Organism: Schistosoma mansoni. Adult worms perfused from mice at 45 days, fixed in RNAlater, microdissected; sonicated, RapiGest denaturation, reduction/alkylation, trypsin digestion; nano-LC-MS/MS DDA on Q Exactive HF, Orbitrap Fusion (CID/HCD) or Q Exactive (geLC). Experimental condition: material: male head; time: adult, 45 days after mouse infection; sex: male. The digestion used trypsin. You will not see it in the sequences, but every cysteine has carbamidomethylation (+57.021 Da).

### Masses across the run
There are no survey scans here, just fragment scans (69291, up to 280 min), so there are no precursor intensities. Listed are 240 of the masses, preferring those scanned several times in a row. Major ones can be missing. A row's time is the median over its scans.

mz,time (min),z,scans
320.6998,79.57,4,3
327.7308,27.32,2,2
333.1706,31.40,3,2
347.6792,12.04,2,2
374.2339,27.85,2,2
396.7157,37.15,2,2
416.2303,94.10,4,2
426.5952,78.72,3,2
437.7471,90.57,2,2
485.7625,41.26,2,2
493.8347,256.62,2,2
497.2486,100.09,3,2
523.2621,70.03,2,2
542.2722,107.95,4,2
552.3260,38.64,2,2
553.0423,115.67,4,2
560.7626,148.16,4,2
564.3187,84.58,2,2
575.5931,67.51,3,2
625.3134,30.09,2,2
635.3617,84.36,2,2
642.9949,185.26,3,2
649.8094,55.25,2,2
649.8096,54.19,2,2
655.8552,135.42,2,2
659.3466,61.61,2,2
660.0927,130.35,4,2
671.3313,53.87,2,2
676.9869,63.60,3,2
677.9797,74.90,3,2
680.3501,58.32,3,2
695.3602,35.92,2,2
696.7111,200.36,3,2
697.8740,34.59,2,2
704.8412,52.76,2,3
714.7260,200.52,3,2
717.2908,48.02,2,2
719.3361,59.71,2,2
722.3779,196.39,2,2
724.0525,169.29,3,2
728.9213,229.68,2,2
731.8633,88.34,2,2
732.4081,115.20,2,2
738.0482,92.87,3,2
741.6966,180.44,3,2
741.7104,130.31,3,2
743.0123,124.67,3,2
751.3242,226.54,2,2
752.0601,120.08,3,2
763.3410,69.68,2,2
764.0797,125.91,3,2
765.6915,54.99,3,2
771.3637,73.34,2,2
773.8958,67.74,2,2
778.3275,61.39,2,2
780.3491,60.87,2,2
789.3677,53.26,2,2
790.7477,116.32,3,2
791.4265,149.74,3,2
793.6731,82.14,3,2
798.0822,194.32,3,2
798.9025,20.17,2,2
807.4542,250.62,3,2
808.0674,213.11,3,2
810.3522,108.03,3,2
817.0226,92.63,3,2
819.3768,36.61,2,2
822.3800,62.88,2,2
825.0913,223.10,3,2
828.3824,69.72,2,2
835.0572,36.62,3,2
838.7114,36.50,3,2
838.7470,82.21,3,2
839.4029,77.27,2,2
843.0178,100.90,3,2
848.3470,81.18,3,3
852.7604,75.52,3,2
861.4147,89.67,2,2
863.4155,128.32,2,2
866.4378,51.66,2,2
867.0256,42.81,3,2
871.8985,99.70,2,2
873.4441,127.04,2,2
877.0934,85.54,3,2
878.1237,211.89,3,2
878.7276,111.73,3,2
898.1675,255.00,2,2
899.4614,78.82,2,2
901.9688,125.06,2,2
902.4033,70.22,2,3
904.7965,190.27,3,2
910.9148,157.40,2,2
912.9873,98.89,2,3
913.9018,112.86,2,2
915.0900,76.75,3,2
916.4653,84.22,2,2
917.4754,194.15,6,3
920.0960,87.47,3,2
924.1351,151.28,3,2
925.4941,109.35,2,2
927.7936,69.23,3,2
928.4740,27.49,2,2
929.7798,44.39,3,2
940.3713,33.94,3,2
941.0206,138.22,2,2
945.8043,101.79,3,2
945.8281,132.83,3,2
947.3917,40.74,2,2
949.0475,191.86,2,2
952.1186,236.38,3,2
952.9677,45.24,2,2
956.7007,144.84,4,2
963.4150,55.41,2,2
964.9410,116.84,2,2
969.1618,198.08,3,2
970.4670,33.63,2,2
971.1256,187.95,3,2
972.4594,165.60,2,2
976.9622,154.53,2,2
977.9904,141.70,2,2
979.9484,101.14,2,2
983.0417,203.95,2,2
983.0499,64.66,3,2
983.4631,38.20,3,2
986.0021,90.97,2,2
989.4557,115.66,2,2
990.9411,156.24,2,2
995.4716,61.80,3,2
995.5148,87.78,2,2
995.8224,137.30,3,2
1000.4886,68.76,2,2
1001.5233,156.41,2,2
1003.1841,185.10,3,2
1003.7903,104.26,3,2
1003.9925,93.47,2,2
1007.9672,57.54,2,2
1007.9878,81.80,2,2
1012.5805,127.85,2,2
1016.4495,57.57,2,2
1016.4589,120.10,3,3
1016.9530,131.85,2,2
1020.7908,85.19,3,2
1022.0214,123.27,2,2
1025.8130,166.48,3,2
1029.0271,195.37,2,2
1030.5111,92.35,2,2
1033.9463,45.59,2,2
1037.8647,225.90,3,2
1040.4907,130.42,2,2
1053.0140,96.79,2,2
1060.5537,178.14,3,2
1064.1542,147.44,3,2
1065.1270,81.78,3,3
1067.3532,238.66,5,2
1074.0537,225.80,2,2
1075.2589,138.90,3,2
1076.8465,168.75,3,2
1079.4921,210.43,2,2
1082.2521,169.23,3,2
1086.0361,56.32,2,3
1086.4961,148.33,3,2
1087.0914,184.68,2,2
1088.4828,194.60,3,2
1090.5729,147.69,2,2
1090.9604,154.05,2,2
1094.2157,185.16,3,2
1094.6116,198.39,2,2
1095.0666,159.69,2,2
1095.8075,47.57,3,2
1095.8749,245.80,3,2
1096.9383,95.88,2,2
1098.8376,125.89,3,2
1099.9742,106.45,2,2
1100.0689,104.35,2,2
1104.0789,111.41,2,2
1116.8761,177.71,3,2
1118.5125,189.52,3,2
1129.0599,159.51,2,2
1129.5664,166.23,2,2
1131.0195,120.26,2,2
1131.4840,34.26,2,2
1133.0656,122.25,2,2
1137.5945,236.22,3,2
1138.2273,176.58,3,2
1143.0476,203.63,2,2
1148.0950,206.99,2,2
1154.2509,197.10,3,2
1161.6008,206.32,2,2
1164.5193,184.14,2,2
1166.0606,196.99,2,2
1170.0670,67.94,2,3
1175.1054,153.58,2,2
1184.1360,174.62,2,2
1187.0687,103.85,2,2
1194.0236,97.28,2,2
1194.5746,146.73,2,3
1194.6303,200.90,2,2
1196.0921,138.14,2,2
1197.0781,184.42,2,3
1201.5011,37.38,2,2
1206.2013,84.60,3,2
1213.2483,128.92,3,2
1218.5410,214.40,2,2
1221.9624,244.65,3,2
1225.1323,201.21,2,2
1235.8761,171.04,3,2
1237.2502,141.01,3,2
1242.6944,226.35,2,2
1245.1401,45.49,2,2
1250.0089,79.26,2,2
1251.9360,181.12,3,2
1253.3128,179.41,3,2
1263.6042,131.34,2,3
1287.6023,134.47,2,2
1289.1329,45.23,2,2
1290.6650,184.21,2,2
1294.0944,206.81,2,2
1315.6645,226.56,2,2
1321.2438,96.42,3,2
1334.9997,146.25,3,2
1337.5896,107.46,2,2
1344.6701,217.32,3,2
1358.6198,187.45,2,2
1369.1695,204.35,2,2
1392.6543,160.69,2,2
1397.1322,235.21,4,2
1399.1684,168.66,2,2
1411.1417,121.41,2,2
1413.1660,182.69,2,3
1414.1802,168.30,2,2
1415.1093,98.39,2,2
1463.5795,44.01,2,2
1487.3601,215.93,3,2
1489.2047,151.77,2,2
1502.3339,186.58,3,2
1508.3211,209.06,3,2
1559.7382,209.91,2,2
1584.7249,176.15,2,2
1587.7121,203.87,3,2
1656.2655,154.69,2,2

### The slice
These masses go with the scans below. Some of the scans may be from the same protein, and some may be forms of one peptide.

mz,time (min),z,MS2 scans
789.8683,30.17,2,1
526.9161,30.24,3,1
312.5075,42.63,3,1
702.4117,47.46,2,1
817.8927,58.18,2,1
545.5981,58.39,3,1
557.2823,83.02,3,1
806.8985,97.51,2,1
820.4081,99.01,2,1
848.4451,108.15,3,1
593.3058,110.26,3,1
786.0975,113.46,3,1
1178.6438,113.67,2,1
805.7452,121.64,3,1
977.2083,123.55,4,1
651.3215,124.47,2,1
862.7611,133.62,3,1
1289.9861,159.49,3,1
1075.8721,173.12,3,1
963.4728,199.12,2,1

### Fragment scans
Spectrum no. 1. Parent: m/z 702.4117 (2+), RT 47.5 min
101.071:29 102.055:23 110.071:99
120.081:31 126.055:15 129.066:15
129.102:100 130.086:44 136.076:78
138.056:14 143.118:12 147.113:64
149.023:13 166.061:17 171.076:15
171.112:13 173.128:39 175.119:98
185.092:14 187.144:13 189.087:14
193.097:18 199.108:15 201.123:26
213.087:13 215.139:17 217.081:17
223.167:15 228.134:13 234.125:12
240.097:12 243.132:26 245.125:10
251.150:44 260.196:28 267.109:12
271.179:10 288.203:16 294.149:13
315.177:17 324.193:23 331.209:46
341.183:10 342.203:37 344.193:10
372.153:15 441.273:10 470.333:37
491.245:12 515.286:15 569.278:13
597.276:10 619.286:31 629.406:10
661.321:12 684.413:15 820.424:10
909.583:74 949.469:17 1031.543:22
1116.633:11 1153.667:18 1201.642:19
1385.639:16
Candidate sequences: {"LHVDNRPGAALLK": "50%"}
Source protein: Smp_202690 (A0A3Q0KV25), if the peptide is right
Interpreted peaks: imm. H 110.071 | y1-H2O 129.102 | y1-NH3 130.086 | y1 147.113 | b2 251.150 | y2 260.196 | b10 1031.543 | y11 1153.667

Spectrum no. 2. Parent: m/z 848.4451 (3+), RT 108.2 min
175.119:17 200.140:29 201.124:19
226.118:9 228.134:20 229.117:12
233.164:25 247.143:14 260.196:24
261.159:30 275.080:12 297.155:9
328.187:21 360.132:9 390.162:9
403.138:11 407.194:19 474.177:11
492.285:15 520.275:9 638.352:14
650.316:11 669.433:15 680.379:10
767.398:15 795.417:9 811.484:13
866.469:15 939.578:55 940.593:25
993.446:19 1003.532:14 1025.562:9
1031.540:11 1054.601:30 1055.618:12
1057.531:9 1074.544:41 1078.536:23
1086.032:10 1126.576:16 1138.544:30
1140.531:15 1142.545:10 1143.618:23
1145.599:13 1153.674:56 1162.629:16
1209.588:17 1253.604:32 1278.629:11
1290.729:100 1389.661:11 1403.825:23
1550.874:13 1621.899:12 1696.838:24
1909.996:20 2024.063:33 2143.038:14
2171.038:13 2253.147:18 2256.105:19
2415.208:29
Candidate sequences: {"KYDINCQAFLHVDNRPGAALLK": "99%"}
Source protein: Smp_202690 (A0A3Q0KV25)
Interpreted peaks: int. IN-CO 200.140 | int. DI-CO 201.124 | int. PGA 226.118 | int. IN 228.134 | int. DI 229.117 | int. FL-CO 233.164 | y2 260.196 | int. FL 261.159 | int. NC 275.080 | int. PGAA 297.155 | int. CQA 360.132 | b3-NH3 390.162 | int. NCQ 403.138 | b3 407.194 | int. NCQA 474.177 | a4 492.285 | b4 520.275 | y7 669.433 | y9 939.578 | b8 993.446 | y18-H2O^2 1003.532 | y10 1054.601 | b19^2 1086.032 | y20^2 1126.576 | b9 1140.531 | y11 1153.674 | b10 1253.604 | y12 1290.729 | y13 1403.825 | y14 1550.874 | y15 1621.899 | y17 1909.996 | y18 2024.063 | b19 2171.038 | y21 2415.208

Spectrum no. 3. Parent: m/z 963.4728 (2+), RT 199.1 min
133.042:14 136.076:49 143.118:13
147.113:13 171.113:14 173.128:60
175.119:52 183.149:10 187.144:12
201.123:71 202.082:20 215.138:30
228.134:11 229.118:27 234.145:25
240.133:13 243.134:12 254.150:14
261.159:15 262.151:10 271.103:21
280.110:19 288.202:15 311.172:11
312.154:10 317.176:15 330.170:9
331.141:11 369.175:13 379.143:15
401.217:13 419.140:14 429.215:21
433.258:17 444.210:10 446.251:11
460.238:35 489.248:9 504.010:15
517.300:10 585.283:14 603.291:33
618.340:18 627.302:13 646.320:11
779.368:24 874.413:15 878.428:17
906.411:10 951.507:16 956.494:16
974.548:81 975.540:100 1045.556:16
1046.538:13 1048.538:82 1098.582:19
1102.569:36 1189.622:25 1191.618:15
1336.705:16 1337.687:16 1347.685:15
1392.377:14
Candidate sequences: {"SLVECFAAPFWTALADK": "90%"}
Source protein: MFS domain-containing protein (A0A3Q0KP03)
Interpreted peaks: imm. C(cam) 133.042 | y1 147.113 | a2 173.128 | b2 201.123 | int. AAP 240.133 | int. CFA 379.143 | y5 517.300 | int. PFWTA 603.291 | y6 618.340 | y8 951.507 | y9 1048.538 | y10-NH3 1102.569 | y12 1337.687

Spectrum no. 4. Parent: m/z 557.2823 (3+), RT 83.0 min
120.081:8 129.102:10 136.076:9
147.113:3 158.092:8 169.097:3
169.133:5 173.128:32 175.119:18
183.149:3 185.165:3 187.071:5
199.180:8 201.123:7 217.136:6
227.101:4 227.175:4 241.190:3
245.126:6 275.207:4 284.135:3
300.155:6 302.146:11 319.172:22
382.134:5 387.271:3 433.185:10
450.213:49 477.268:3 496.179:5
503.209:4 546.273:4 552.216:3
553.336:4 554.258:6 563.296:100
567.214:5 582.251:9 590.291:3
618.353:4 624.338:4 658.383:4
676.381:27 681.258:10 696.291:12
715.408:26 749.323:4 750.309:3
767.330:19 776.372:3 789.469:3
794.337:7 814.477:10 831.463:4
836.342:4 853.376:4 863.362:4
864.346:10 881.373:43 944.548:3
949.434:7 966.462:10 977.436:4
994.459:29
Candidate sequences: {"SIEDHNANLIIMGSR": "99%"}
Source protein: Smp_202690 (A0A3Q0KV25)
Interpreted peaks: y1-NH3 158.092 | a2 173.128 | y1 175.119 | int. LI-CO 199.180 | b2 201.123 | int. LI 227.175 | y2-NH3 245.126 | y3-NH3 302.146 | y3 319.172 | int. EDH 382.134 | y4-NH3 433.185 | y4 450.213 | int. EDHN 496.179 | y5-NH3 546.273 | a5 554.258 | y5 563.296 | b5 582.251 | y6 676.381 | b6 696.291 | b7-H2O 749.323 | b7-NH3 750.309 | b7 767.330 | y7 789.469 | a8 853.376 | b8-H2O 863.362 | b8-NH3 864.346 | b8 881.373 | a9 966.462 | b9-NH3 977.436 | b9 994.459

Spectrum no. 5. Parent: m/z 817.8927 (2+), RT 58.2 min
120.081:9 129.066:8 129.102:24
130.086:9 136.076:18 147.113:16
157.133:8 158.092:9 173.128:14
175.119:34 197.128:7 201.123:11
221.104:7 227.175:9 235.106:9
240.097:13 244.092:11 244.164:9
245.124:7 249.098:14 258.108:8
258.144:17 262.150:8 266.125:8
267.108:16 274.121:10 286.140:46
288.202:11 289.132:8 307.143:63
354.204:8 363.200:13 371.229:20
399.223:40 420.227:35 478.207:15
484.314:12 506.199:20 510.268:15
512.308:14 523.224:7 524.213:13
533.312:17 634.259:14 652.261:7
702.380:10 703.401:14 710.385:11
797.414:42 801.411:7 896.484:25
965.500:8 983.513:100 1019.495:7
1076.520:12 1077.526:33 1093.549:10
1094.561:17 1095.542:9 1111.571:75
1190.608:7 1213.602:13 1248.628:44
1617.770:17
Candidate sequences: {"EQEHQSVSSIFTSR": "99%"}
Source protein: MFS domain-containing protein (A0A3Q0KP03)
Interpreted peaks: imm. F 120.081 | y1-NH3 158.092 | int. SI-CO 173.128 | y1 175.119 | int. SI 201.123 | b2-H2O 240.097 | y2-NH3 245.124 | int. EH-H2O 249.098 | b2 258.108 | y2 262.150 | int. HQ 266.125 | int. EH 267.108 | y3 363.200 | b4-H2O 506.199 | y4 510.268 | int. QEHQ 523.224 | b4 524.213 | b5-H2O 634.259 | b5 652.261 | y6 710.385 | y7 797.414 | y8 896.484 | y9-H2O 965.500 | y9 983.513 | y10-H2O 1093.549 | y10-NH3 1094.561 | y10 1111.571 | y11 1248.628

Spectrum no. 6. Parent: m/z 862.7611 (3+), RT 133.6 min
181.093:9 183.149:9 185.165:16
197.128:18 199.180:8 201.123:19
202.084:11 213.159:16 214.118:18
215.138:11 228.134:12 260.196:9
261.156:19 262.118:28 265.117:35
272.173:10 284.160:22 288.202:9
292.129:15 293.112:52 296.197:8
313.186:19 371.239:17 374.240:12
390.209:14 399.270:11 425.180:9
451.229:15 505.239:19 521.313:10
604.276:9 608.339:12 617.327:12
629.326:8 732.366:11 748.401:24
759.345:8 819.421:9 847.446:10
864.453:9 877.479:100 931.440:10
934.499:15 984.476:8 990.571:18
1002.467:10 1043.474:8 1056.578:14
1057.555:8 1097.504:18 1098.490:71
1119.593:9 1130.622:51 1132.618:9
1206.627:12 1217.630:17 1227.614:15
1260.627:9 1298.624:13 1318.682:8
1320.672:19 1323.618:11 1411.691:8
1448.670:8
Candidate sequences: {"FNYQLITSN[Deamidated]GETSPVSVHSYTLK": "85%"}
Source protein: FERM domain-containing protein (A0A5K4F9X8)
Interpreted peaks: y2 260.196 | b2 262.118 | b3 425.180 | y6 748.401 | y8 934.499 | y10 1130.622 | y11 1217.630 | y12 1318.682

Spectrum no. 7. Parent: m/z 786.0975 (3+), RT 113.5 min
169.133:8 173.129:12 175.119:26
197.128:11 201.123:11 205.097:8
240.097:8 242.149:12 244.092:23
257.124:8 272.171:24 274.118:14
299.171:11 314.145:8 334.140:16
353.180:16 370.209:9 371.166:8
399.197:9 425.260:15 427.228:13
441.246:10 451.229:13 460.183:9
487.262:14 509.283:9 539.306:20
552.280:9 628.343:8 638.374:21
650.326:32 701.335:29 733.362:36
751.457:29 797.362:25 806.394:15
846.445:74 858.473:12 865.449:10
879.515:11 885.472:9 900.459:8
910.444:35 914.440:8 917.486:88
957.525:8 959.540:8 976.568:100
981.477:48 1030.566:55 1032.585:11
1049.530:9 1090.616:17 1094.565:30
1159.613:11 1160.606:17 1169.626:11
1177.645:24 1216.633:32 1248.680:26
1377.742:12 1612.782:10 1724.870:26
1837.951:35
Candidate sequences: {"LGQQLAQQLQASNPQLVNHLR": "99%"}
Source protein: Putative heat shock protein 70 (Hsp70)-interacting protein (A0A3Q0KH17)
Interpreted peaks: y1 175.119 | b3 299.171 | int. GQQ 314.145 | int. QQL 370.209 | y3 425.260 | b4 427.228 | int. QQLA 441.246 | y4 539.306 | y5 638.374 | y6 751.457 | y7 879.515 | y8-NH3 959.540 | y8 976.568 | y9 1090.616 | y10-NH3 1160.606 | y10 1177.645 | y11 1248.680
Likely also present: GSFGELALM[Oxidation]YNTPR [z=2] - y2 272.171 | y4 487.262 | y5 650.326 | y6 797.362 | y7 910.444 | y8 981.477 | y9 1094.565

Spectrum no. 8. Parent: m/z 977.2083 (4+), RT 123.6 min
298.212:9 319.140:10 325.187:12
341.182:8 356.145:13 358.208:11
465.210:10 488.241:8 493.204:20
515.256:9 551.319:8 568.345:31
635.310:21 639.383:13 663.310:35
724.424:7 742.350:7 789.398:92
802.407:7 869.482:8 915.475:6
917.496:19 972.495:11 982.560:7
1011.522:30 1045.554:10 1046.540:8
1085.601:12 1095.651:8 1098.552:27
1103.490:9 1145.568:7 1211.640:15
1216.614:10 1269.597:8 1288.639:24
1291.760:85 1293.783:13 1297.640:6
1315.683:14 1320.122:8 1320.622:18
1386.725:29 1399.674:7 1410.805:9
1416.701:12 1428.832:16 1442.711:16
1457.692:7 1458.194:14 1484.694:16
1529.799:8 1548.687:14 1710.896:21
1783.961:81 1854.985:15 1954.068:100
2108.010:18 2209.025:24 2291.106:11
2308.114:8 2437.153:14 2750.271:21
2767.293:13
Candidate sequences: {"SSNTGQFGNVFQTTEVTHDYYLQNEQKPNQFQR": "90%"}
Source protein: MFS domain-containing protein (A0A3Q0KP03)
Interpreted peaks: int. FGN 319.140 | y6 789.398 | y7 917.496 | y8 1045.554 | y18-H2O^2 1145.568 | y20^2 1269.597 | y10 1288.639 | y21^2 1320.122 | y21^2 iso1 1320.622 | y11-NH3 1399.674 | y11 1416.701 | y23^2 1457.692 | y23^2 iso1 1458.194 | y12 1529.799 | y16 2108.010 | y17 2209.025 | y18-NH3 2291.106 | y18 2308.114 | y19 2437.153 | y22-NH3 2750.271 | y22 2767.293
Likely also present: VAPEEHPVLLTEAPLNPK [z=2] - y3 358.208 | y5 568.345 | y6 639.383 | b6 663.310 | y9 982.560 | b10 1085.601 | y12 1291.760 | b12 1315.683 | b13 1386.725 | b16 1710.896 | y16 1783.961 | y17 1854.985

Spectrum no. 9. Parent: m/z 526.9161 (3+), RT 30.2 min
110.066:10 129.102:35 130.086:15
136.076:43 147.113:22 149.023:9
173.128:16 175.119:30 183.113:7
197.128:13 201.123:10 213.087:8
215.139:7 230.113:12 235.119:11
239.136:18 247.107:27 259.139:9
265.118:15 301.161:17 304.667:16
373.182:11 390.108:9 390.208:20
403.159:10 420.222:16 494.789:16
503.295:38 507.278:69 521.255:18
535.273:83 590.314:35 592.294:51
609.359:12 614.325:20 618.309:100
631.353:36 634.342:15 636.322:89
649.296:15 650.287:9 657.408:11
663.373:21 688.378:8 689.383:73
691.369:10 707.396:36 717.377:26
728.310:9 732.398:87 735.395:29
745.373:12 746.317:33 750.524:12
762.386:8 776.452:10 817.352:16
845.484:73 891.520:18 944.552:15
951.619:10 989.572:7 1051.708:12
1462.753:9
Candidate sequences: {"LDHHQDAINDCLK": "90%"}
Source protein: Putative heat shock protein 70 (Hsp70)-interacting protein (A0A3Q0KH17)
Interpreted peaks: y1-H2O 129.102 | y1-NH3 130.086 | y1 147.113 | a2 201.123 | y6-NH3^2 373.182 | y3 420.222 | y5 649.296 | b6-H2O 728.310 | b6 746.317 | y6 762.386 | b7 817.352
Likely also present: SGRPHTVLTQINTR [z=3] - y1 175.119 | b3 301.161 | y3 390.208 | y4 503.295 | b5 535.273 | y5 631.353 | b6 636.322 | y6 732.398 | y7 845.484 | y8 944.552

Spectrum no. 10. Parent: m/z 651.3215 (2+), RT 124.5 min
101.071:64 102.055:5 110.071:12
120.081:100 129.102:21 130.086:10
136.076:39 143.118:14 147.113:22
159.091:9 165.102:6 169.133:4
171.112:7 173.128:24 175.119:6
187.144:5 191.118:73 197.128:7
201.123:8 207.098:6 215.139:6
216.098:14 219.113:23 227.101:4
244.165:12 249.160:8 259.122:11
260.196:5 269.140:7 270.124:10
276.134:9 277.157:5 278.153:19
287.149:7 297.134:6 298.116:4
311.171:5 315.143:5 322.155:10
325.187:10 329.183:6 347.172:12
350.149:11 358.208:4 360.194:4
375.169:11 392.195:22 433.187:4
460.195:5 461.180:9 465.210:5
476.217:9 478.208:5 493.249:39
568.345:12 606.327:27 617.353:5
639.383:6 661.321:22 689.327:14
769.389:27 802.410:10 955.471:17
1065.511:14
Candidate sequences: {"AFQWYLTNMK": "99%"}
Source protein: Smp_202690 (A0A3Q0KV25)
Interpreted peaks: imm. Q 101.071 | imm. F 120.081 | y1-H2O 129.102 | y1-NH3 130.086 | imm. Y 136.076 | y1 147.113 | imm. W 159.091 | int. LT-CO 187.144 | a2 191.118 | int. LT-H2O 197.128 | int. LT 215.139 | int. TN 216.098 | b2 219.113 | int. YL-CO 249.160 | int. FQ 276.134 | int. YL 277.157 | y2 278.153 | int. QW-CO 287.149 | int. LTN-H2O 311.171 | int. QW 315.143 | int. WY-CO 322.155 | int. LTN 329.183 | b3 347.172 | int. WY 350.149 | y3-NH3 375.169 | y3 392.195 | y4-NH3 476.217 | int. QWY 478.208 | y5 606.327 | y6 769.389 | y7 955.471 | y8-H2O 1065.511

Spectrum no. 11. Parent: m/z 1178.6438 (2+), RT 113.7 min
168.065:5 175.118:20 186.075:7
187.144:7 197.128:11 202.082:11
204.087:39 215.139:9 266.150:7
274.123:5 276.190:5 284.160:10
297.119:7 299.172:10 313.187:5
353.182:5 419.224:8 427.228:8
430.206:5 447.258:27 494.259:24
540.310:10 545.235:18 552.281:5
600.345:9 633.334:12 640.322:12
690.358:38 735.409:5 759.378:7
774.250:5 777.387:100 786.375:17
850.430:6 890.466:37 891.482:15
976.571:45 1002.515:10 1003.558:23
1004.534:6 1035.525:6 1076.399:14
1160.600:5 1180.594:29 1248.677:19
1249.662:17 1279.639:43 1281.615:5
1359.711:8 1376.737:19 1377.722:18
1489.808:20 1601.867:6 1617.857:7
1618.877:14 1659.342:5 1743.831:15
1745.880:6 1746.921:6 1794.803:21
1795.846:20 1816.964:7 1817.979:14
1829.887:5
Same neutral mass as scan 7, in a different charge state and at about the same time. The peaks in common include that scan's b3, b4, y1, y8 and y11.
Candidate sequences: {"LGQQLAQQLQASNPQLVNHLR": "99%"}
Source protein: Putative heat shock protein 70 (Hsp70)-interacting protein (A0A3Q0KH17)
Interpreted peaks: y1 175.118 | b3 299.172 | int. QLA 313.187 | b4 427.228 | b5 540.310 | b8-NH3 850.430 | y8 976.571 | y10-NH3 1160.600 | y11 1248.677 | b12-NH3 1249.662 | y12-NH3 1359.711 | y12 1376.737 | y13 1489.808 | y14 1617.857 | y16 1816.964 | b17 1817.979

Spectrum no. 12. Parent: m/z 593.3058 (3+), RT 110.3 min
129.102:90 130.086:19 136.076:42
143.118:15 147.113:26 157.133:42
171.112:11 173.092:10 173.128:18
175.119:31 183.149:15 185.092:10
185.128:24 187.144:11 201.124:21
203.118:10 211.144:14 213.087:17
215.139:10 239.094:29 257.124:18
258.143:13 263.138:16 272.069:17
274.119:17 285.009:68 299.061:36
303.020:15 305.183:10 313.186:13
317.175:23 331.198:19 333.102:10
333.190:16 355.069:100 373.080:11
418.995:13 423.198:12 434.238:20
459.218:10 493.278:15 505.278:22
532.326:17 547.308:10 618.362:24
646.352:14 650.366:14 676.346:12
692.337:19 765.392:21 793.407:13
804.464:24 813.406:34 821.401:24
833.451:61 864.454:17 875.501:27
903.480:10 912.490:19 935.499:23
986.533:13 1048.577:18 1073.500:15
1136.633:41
Candidate sequences: {"DWKPDPLIHEIETGK": "90%"}
Source protein: MFS domain-containing protein (A0A3Q0KP03)
Interpreted peaks: y1-H2O 129.102 | y1-NH3 130.086 | y1 147.113 | a2 274.119 | y3 305.183 | y5 547.308 | y6 676.346 | y7 813.406 | y10 1136.633

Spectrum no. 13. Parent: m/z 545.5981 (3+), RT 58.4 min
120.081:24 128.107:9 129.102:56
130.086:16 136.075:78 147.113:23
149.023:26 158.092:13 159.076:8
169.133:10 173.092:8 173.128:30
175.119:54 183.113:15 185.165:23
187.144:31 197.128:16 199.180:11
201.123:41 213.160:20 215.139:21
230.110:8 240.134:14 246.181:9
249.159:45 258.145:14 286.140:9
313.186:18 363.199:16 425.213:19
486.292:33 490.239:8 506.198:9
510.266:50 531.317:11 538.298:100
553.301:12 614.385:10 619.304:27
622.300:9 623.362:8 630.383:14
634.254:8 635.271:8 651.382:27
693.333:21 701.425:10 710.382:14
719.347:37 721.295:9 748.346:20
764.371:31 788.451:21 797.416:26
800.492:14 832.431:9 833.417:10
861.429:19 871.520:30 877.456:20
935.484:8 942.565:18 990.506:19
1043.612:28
The same neutral mass as scan 5, in a different charge state and at about the same time. Shared peaks include that scan's y1, y3, y4, y6 and y7.
Candidate sequences: {"EQEHQSVSSIFTSR": "90%"}
Source protein: MFS domain-containing protein (A0A3Q0KP03)
Interpreted peaks: imm. F 120.081 | y1-NH3 158.092 | y1 175.119 | a2 230.110 | y3 363.199 | b4-H2O 506.198 | y4 510.266 | b5-H2O 634.254 | y6 710.382 | b6-H2O 721.295 | y7 797.416
Likely also present: GVM[Oxidation]SAVDAVVK [z=2] - y1 147.113 | y2 246.181 | y5 531.317 | y6 630.383 | y8 788.451 | y9 935.484

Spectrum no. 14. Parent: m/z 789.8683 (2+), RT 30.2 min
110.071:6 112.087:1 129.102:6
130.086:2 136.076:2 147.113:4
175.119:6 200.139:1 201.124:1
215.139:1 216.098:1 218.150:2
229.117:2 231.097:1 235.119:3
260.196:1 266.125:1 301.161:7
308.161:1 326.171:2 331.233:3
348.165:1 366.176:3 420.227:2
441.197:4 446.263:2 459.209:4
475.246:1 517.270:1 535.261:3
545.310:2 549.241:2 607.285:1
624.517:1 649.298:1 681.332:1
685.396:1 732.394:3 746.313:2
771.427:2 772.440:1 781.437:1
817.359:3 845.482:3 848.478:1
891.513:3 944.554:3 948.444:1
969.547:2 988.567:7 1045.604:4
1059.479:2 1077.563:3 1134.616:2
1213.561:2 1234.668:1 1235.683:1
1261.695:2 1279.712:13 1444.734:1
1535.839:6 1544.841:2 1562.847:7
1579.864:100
The same neutral mass as scan 9, in a different charge state and at about the same time. Shared peaks include scan 9's b6, b7, y1, y3 and y5.
Candidate sequences: {"LDHHQDAINDCLK": "90%"}
Source protein: Putative heat shock protein 70 (Hsp70)-interacting protein (A0A3Q0KH17)
Interpreted peaks: imm. H 110.071 | y1-H2O 129.102 | y1-NH3 130.086 | y1 147.113 | a2 201.124 | b2 229.117 | y2 260.196 | b3-H2O 348.165 | b3 366.176 | y3 420.227 | y10^2 607.285 | y5 649.298 | b6 746.313 | b7 817.359 | y8 948.444 | y9-NH3 1059.479 | y10 1213.561
Likely also present: SGRPHTVLTQINTR [z=2] - y1 175.119 | b3 301.161 | y6 732.394 | y7 845.482 | b8 848.478 | y8 944.554 | y9 1045.604 | y11 1279.712

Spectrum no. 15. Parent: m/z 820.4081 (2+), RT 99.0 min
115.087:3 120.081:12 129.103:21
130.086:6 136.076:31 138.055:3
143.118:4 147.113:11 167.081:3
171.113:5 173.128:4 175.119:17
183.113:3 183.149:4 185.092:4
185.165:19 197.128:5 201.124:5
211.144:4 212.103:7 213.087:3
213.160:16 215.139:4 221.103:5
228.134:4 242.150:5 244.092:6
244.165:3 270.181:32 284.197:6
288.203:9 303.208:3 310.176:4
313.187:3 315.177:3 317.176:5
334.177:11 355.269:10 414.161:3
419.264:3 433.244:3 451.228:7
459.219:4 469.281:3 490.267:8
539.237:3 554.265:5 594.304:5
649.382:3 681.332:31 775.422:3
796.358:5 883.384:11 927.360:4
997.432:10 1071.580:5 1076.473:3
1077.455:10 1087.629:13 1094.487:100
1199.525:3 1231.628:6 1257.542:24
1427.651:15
Candidate sequences: {"VIGLYPNSDSGGAFSR": "99%"}
Source protein: FERM domain-containing protein (A0A5K4F9X8)
Interpreted peaks: imm. F 120.081 | imm. Y 136.076 | int. IG-CO 143.118 | int. IG 171.113 | y1 175.119 | a2 185.165 | int. PN 212.103 | b2 213.160 | b3 270.181 | int. IGL 284.197 | int. GLY 334.177 | int. PNSD 414.161 | y11-NH3^2 539.237 | y6 594.304 | y7 681.332 | y8 796.358 | y9 883.384 | y10 997.432 | y11-H2O 1076.473 | y11-NH3 1077.455 | y11 1094.487 | y12 1257.542 | y14 1427.651

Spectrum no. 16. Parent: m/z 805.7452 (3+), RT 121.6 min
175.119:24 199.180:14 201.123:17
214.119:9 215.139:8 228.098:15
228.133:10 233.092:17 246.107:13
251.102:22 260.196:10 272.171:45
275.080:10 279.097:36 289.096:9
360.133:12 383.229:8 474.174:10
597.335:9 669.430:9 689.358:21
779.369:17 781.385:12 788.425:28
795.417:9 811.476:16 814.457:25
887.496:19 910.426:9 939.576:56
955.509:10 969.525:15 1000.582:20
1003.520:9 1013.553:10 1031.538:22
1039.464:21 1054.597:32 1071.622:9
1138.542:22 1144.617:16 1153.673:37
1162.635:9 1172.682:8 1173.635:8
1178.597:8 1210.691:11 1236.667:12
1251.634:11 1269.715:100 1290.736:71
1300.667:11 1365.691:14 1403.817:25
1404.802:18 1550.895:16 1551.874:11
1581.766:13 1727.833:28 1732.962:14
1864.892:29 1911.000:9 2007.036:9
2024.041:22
Compared with scan 2, the neutral mass is about 128.10 Da lighter. Recurring here: that scan's y7, y9, y10, y11, y12, y13, y14 and y18. Moved by the same mass: that scan's b3 to 279.097 (b2 here).
Candidate sequences: {"YDINCQAFLHVDNRPGAALLK": "99%"}
Source protein: Smp_202690 (A0A3Q0KV25)
Interpreted peaks: a2 251.102 | y2 260.196 | b2 279.097 | int. CQA 360.133 | y7 669.430 | y15^2 811.476 | y9 939.576 | y17^2 955.509 | y18-H2O^2 1003.520 | y10 1054.597 | y11 1153.673 | y12 1290.736 | y13 1403.817 | y14 1550.895 | y16-NH3 1732.962 | y18-NH3 2007.036 | y18 2024.041

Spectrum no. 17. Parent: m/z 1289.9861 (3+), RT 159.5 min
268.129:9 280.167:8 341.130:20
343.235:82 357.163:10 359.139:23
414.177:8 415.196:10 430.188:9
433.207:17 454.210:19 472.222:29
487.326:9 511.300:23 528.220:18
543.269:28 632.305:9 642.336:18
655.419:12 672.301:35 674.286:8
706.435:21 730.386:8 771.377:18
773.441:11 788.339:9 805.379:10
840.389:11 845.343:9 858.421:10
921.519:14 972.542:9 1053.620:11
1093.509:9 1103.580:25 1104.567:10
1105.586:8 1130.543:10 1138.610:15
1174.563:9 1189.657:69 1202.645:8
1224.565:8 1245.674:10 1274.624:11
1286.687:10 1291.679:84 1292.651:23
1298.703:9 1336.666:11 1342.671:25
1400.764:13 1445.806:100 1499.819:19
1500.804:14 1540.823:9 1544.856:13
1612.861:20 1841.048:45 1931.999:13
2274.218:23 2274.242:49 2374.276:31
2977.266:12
Candidate sequences: no peptide assigned

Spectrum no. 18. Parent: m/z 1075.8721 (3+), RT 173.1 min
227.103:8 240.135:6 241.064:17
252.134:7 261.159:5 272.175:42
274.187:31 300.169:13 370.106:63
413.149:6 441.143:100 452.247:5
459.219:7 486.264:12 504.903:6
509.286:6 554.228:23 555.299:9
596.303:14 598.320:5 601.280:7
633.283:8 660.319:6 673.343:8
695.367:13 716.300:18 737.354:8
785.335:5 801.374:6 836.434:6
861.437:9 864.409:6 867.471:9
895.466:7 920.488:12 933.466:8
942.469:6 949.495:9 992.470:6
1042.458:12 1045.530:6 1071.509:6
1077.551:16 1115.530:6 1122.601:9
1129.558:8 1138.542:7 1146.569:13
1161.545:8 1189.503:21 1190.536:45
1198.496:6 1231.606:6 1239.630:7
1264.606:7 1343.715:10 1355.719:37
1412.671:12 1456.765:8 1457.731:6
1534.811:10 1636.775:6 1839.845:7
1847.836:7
Candidate sequences: {"TQAYHDPTQFPPGSLVMPLYSTVVYGQTK": "60%"}
Source protein: MFS domain-containing protein (A0A3Q0KP03), if the peptide is right
Interpreted peaks: y5 596.303 | y6 695.367 | b6 716.300 | b9 1042.458 | y12 1355.719

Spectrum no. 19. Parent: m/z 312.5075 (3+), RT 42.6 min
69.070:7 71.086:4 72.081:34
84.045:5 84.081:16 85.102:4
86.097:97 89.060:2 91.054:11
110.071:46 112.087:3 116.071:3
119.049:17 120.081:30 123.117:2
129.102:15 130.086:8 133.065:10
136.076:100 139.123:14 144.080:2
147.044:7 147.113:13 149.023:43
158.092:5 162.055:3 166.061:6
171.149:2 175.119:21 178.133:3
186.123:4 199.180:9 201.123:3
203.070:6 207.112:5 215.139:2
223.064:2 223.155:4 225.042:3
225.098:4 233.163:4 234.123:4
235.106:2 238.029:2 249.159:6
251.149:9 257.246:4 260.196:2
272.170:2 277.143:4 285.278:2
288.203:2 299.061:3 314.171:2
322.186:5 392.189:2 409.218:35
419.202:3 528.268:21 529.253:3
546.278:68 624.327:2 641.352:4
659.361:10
Candidate sequences: {"YILHSFR": "99%"}
Source protein: FERM domain-containing protein (A0A5K4F9X8)
Interpreted peaks: imm. L/I 86.097 | imm. H 110.071 | imm. R-NH3 112.087 | imm. F 120.081 | imm. Y 136.076 | y1-NH3 158.092 | y1 175.119 | int. SF-CO 207.112 | int. LH-CO 223.155 | int. HS 225.098 | int. SF 235.106 | a2 249.159 | int. LH 251.149 | y2 322.186 | y3-NH3 392.189 | y3 409.218 | y4-H2O 528.268 | y4-NH3 529.253 | y4 546.278 | y5-H2O 641.352 | y5 659.361

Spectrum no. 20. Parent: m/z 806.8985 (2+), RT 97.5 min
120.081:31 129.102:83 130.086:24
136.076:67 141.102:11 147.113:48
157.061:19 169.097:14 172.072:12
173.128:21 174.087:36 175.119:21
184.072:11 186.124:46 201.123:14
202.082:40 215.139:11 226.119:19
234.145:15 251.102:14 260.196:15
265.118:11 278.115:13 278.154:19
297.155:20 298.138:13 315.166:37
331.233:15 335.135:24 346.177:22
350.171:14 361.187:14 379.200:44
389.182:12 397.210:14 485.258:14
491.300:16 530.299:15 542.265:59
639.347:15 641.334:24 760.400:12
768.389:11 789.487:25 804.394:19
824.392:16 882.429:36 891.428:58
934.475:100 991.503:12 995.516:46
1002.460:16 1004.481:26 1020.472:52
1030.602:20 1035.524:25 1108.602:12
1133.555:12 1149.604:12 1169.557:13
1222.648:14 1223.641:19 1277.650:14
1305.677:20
Candidate sequences: {"DKM[Oxidation]NLLNEYLTSR": "90%"}
Source protein: Secreted protein (A0A5K4F4B1)
Interpreted peaks: imm. Y 136.076 | y1 175.119 | b2-H2O 226.119 | y5 639.347 | y6 768.389 | y7 882.429 | y8 995.516 | y9 1108.602 | y10 1222.648 | y10 iso1 1223.641 | y11-CH4SO 1305.677

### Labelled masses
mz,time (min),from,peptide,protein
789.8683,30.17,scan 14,LDHHQDAINDCLK,Putative heat shock protein 70 (Hsp70)-interacting protein (A0A3Q0KH17)
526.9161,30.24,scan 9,LDHHQDAINDCLK,Putative heat shock protein 70 (Hsp70)-interacting protein (A0A3Q0KH17)
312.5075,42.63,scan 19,YILHSFR,FERM domain-containing protein (A0A5K4F9X8)
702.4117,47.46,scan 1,LHVDNRPGAALLK (uncertain),"Smp_202690 (A0A3Q0KV25), if the peptide is right"
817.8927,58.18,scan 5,EQEHQSVSSIFTSR,MFS domain-containing protein (A0A3Q0KP03)
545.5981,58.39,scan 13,EQEHQSVSSIFTSR,MFS domain-containing protein (A0A3Q0KP03)
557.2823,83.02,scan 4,SIEDHNANLIIMGSR,Smp_202690 (A0A3Q0KV25)
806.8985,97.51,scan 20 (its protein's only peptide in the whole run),DKM[Oxidation]NLLNEYLTSR,Secreted protein (A0A5K4F4B1) (rests on one peptide)
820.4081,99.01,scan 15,VIGLYPNSDSGGAFSR,FERM domain-containing protein (A0A5K4F9X8)
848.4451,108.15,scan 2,KYDINCQAFLHVDNRPGAALLK,Smp_202690 (A0A3Q0KV25)
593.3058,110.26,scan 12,DWKPDPLIHEIETGK,MFS domain-containing protein (A0A3Q0KP03)
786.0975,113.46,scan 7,LGQQLAQQLQASNPQLVNHLR,Putative heat shock protein 70 (Hsp70)-interacting protein (A0A3Q0KH17)
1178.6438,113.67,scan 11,LGQQLAQQLQASNPQLVNHLR,Putative heat shock protein 70 (Hsp70)-interacting protein (A0A3Q0KH17)
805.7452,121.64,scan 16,YDINCQAFLHVDNRPGAALLK,Smp_202690 (A0A3Q0KV25)
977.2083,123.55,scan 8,SSNTGQFGNVFQTTEVTHDYYLQNEQKPNQFQR,MFS domain-containing protein (A0A3Q0KP03)
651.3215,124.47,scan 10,AFQWYLTNMK,Smp_202690 (A0A3Q0KV25)
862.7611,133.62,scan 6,FNYQLITSN[Deamidated]GETSPVSVHSYTLK,FERM domain-containing protein (A0A5K4F9X8)
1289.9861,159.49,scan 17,unknown,-
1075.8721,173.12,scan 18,TQAYHDPTQFPPGSLVMPLYSTVVYGQTK (uncertain),"MFS domain-containing protein (A0A3Q0KP03), if the peptide is right"
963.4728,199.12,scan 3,SLVECFAAPFWTALADK,MFS domain-containing protein (A0A3Q0KP03)

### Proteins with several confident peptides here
- Scans 2, 4, 10 and 16: 4 peptides of Smp_202690 (A0A3Q0KV25). These scans cover residues 24-33 and 90-126 of its 157 residues. Scan 1 may belong here too.
- Scans 3, 5, 8, 12 and 13: 4 peptides of MFS domain-containing protein (A0A3Q0KP03). These scans cover residues 16-29, 87-103, 411-425 and 696-728 of its 729 residues. Scan 18 may belong here too.
- Scans 6, 15 and 19: 3 peptides of FERM domain-containing protein (A0A5K4F9X8). These scans cover residues 392-398, 477-492 and 690-712 of its 810 residues.
- Scans 7, 9, 11 and 14: 2 peptides of Putative heat shock protein 70 (Hsp70)-interacting protein (A0A3Q0KH17). These scans cover residues 130-142 and 301-321 of its 350 residues.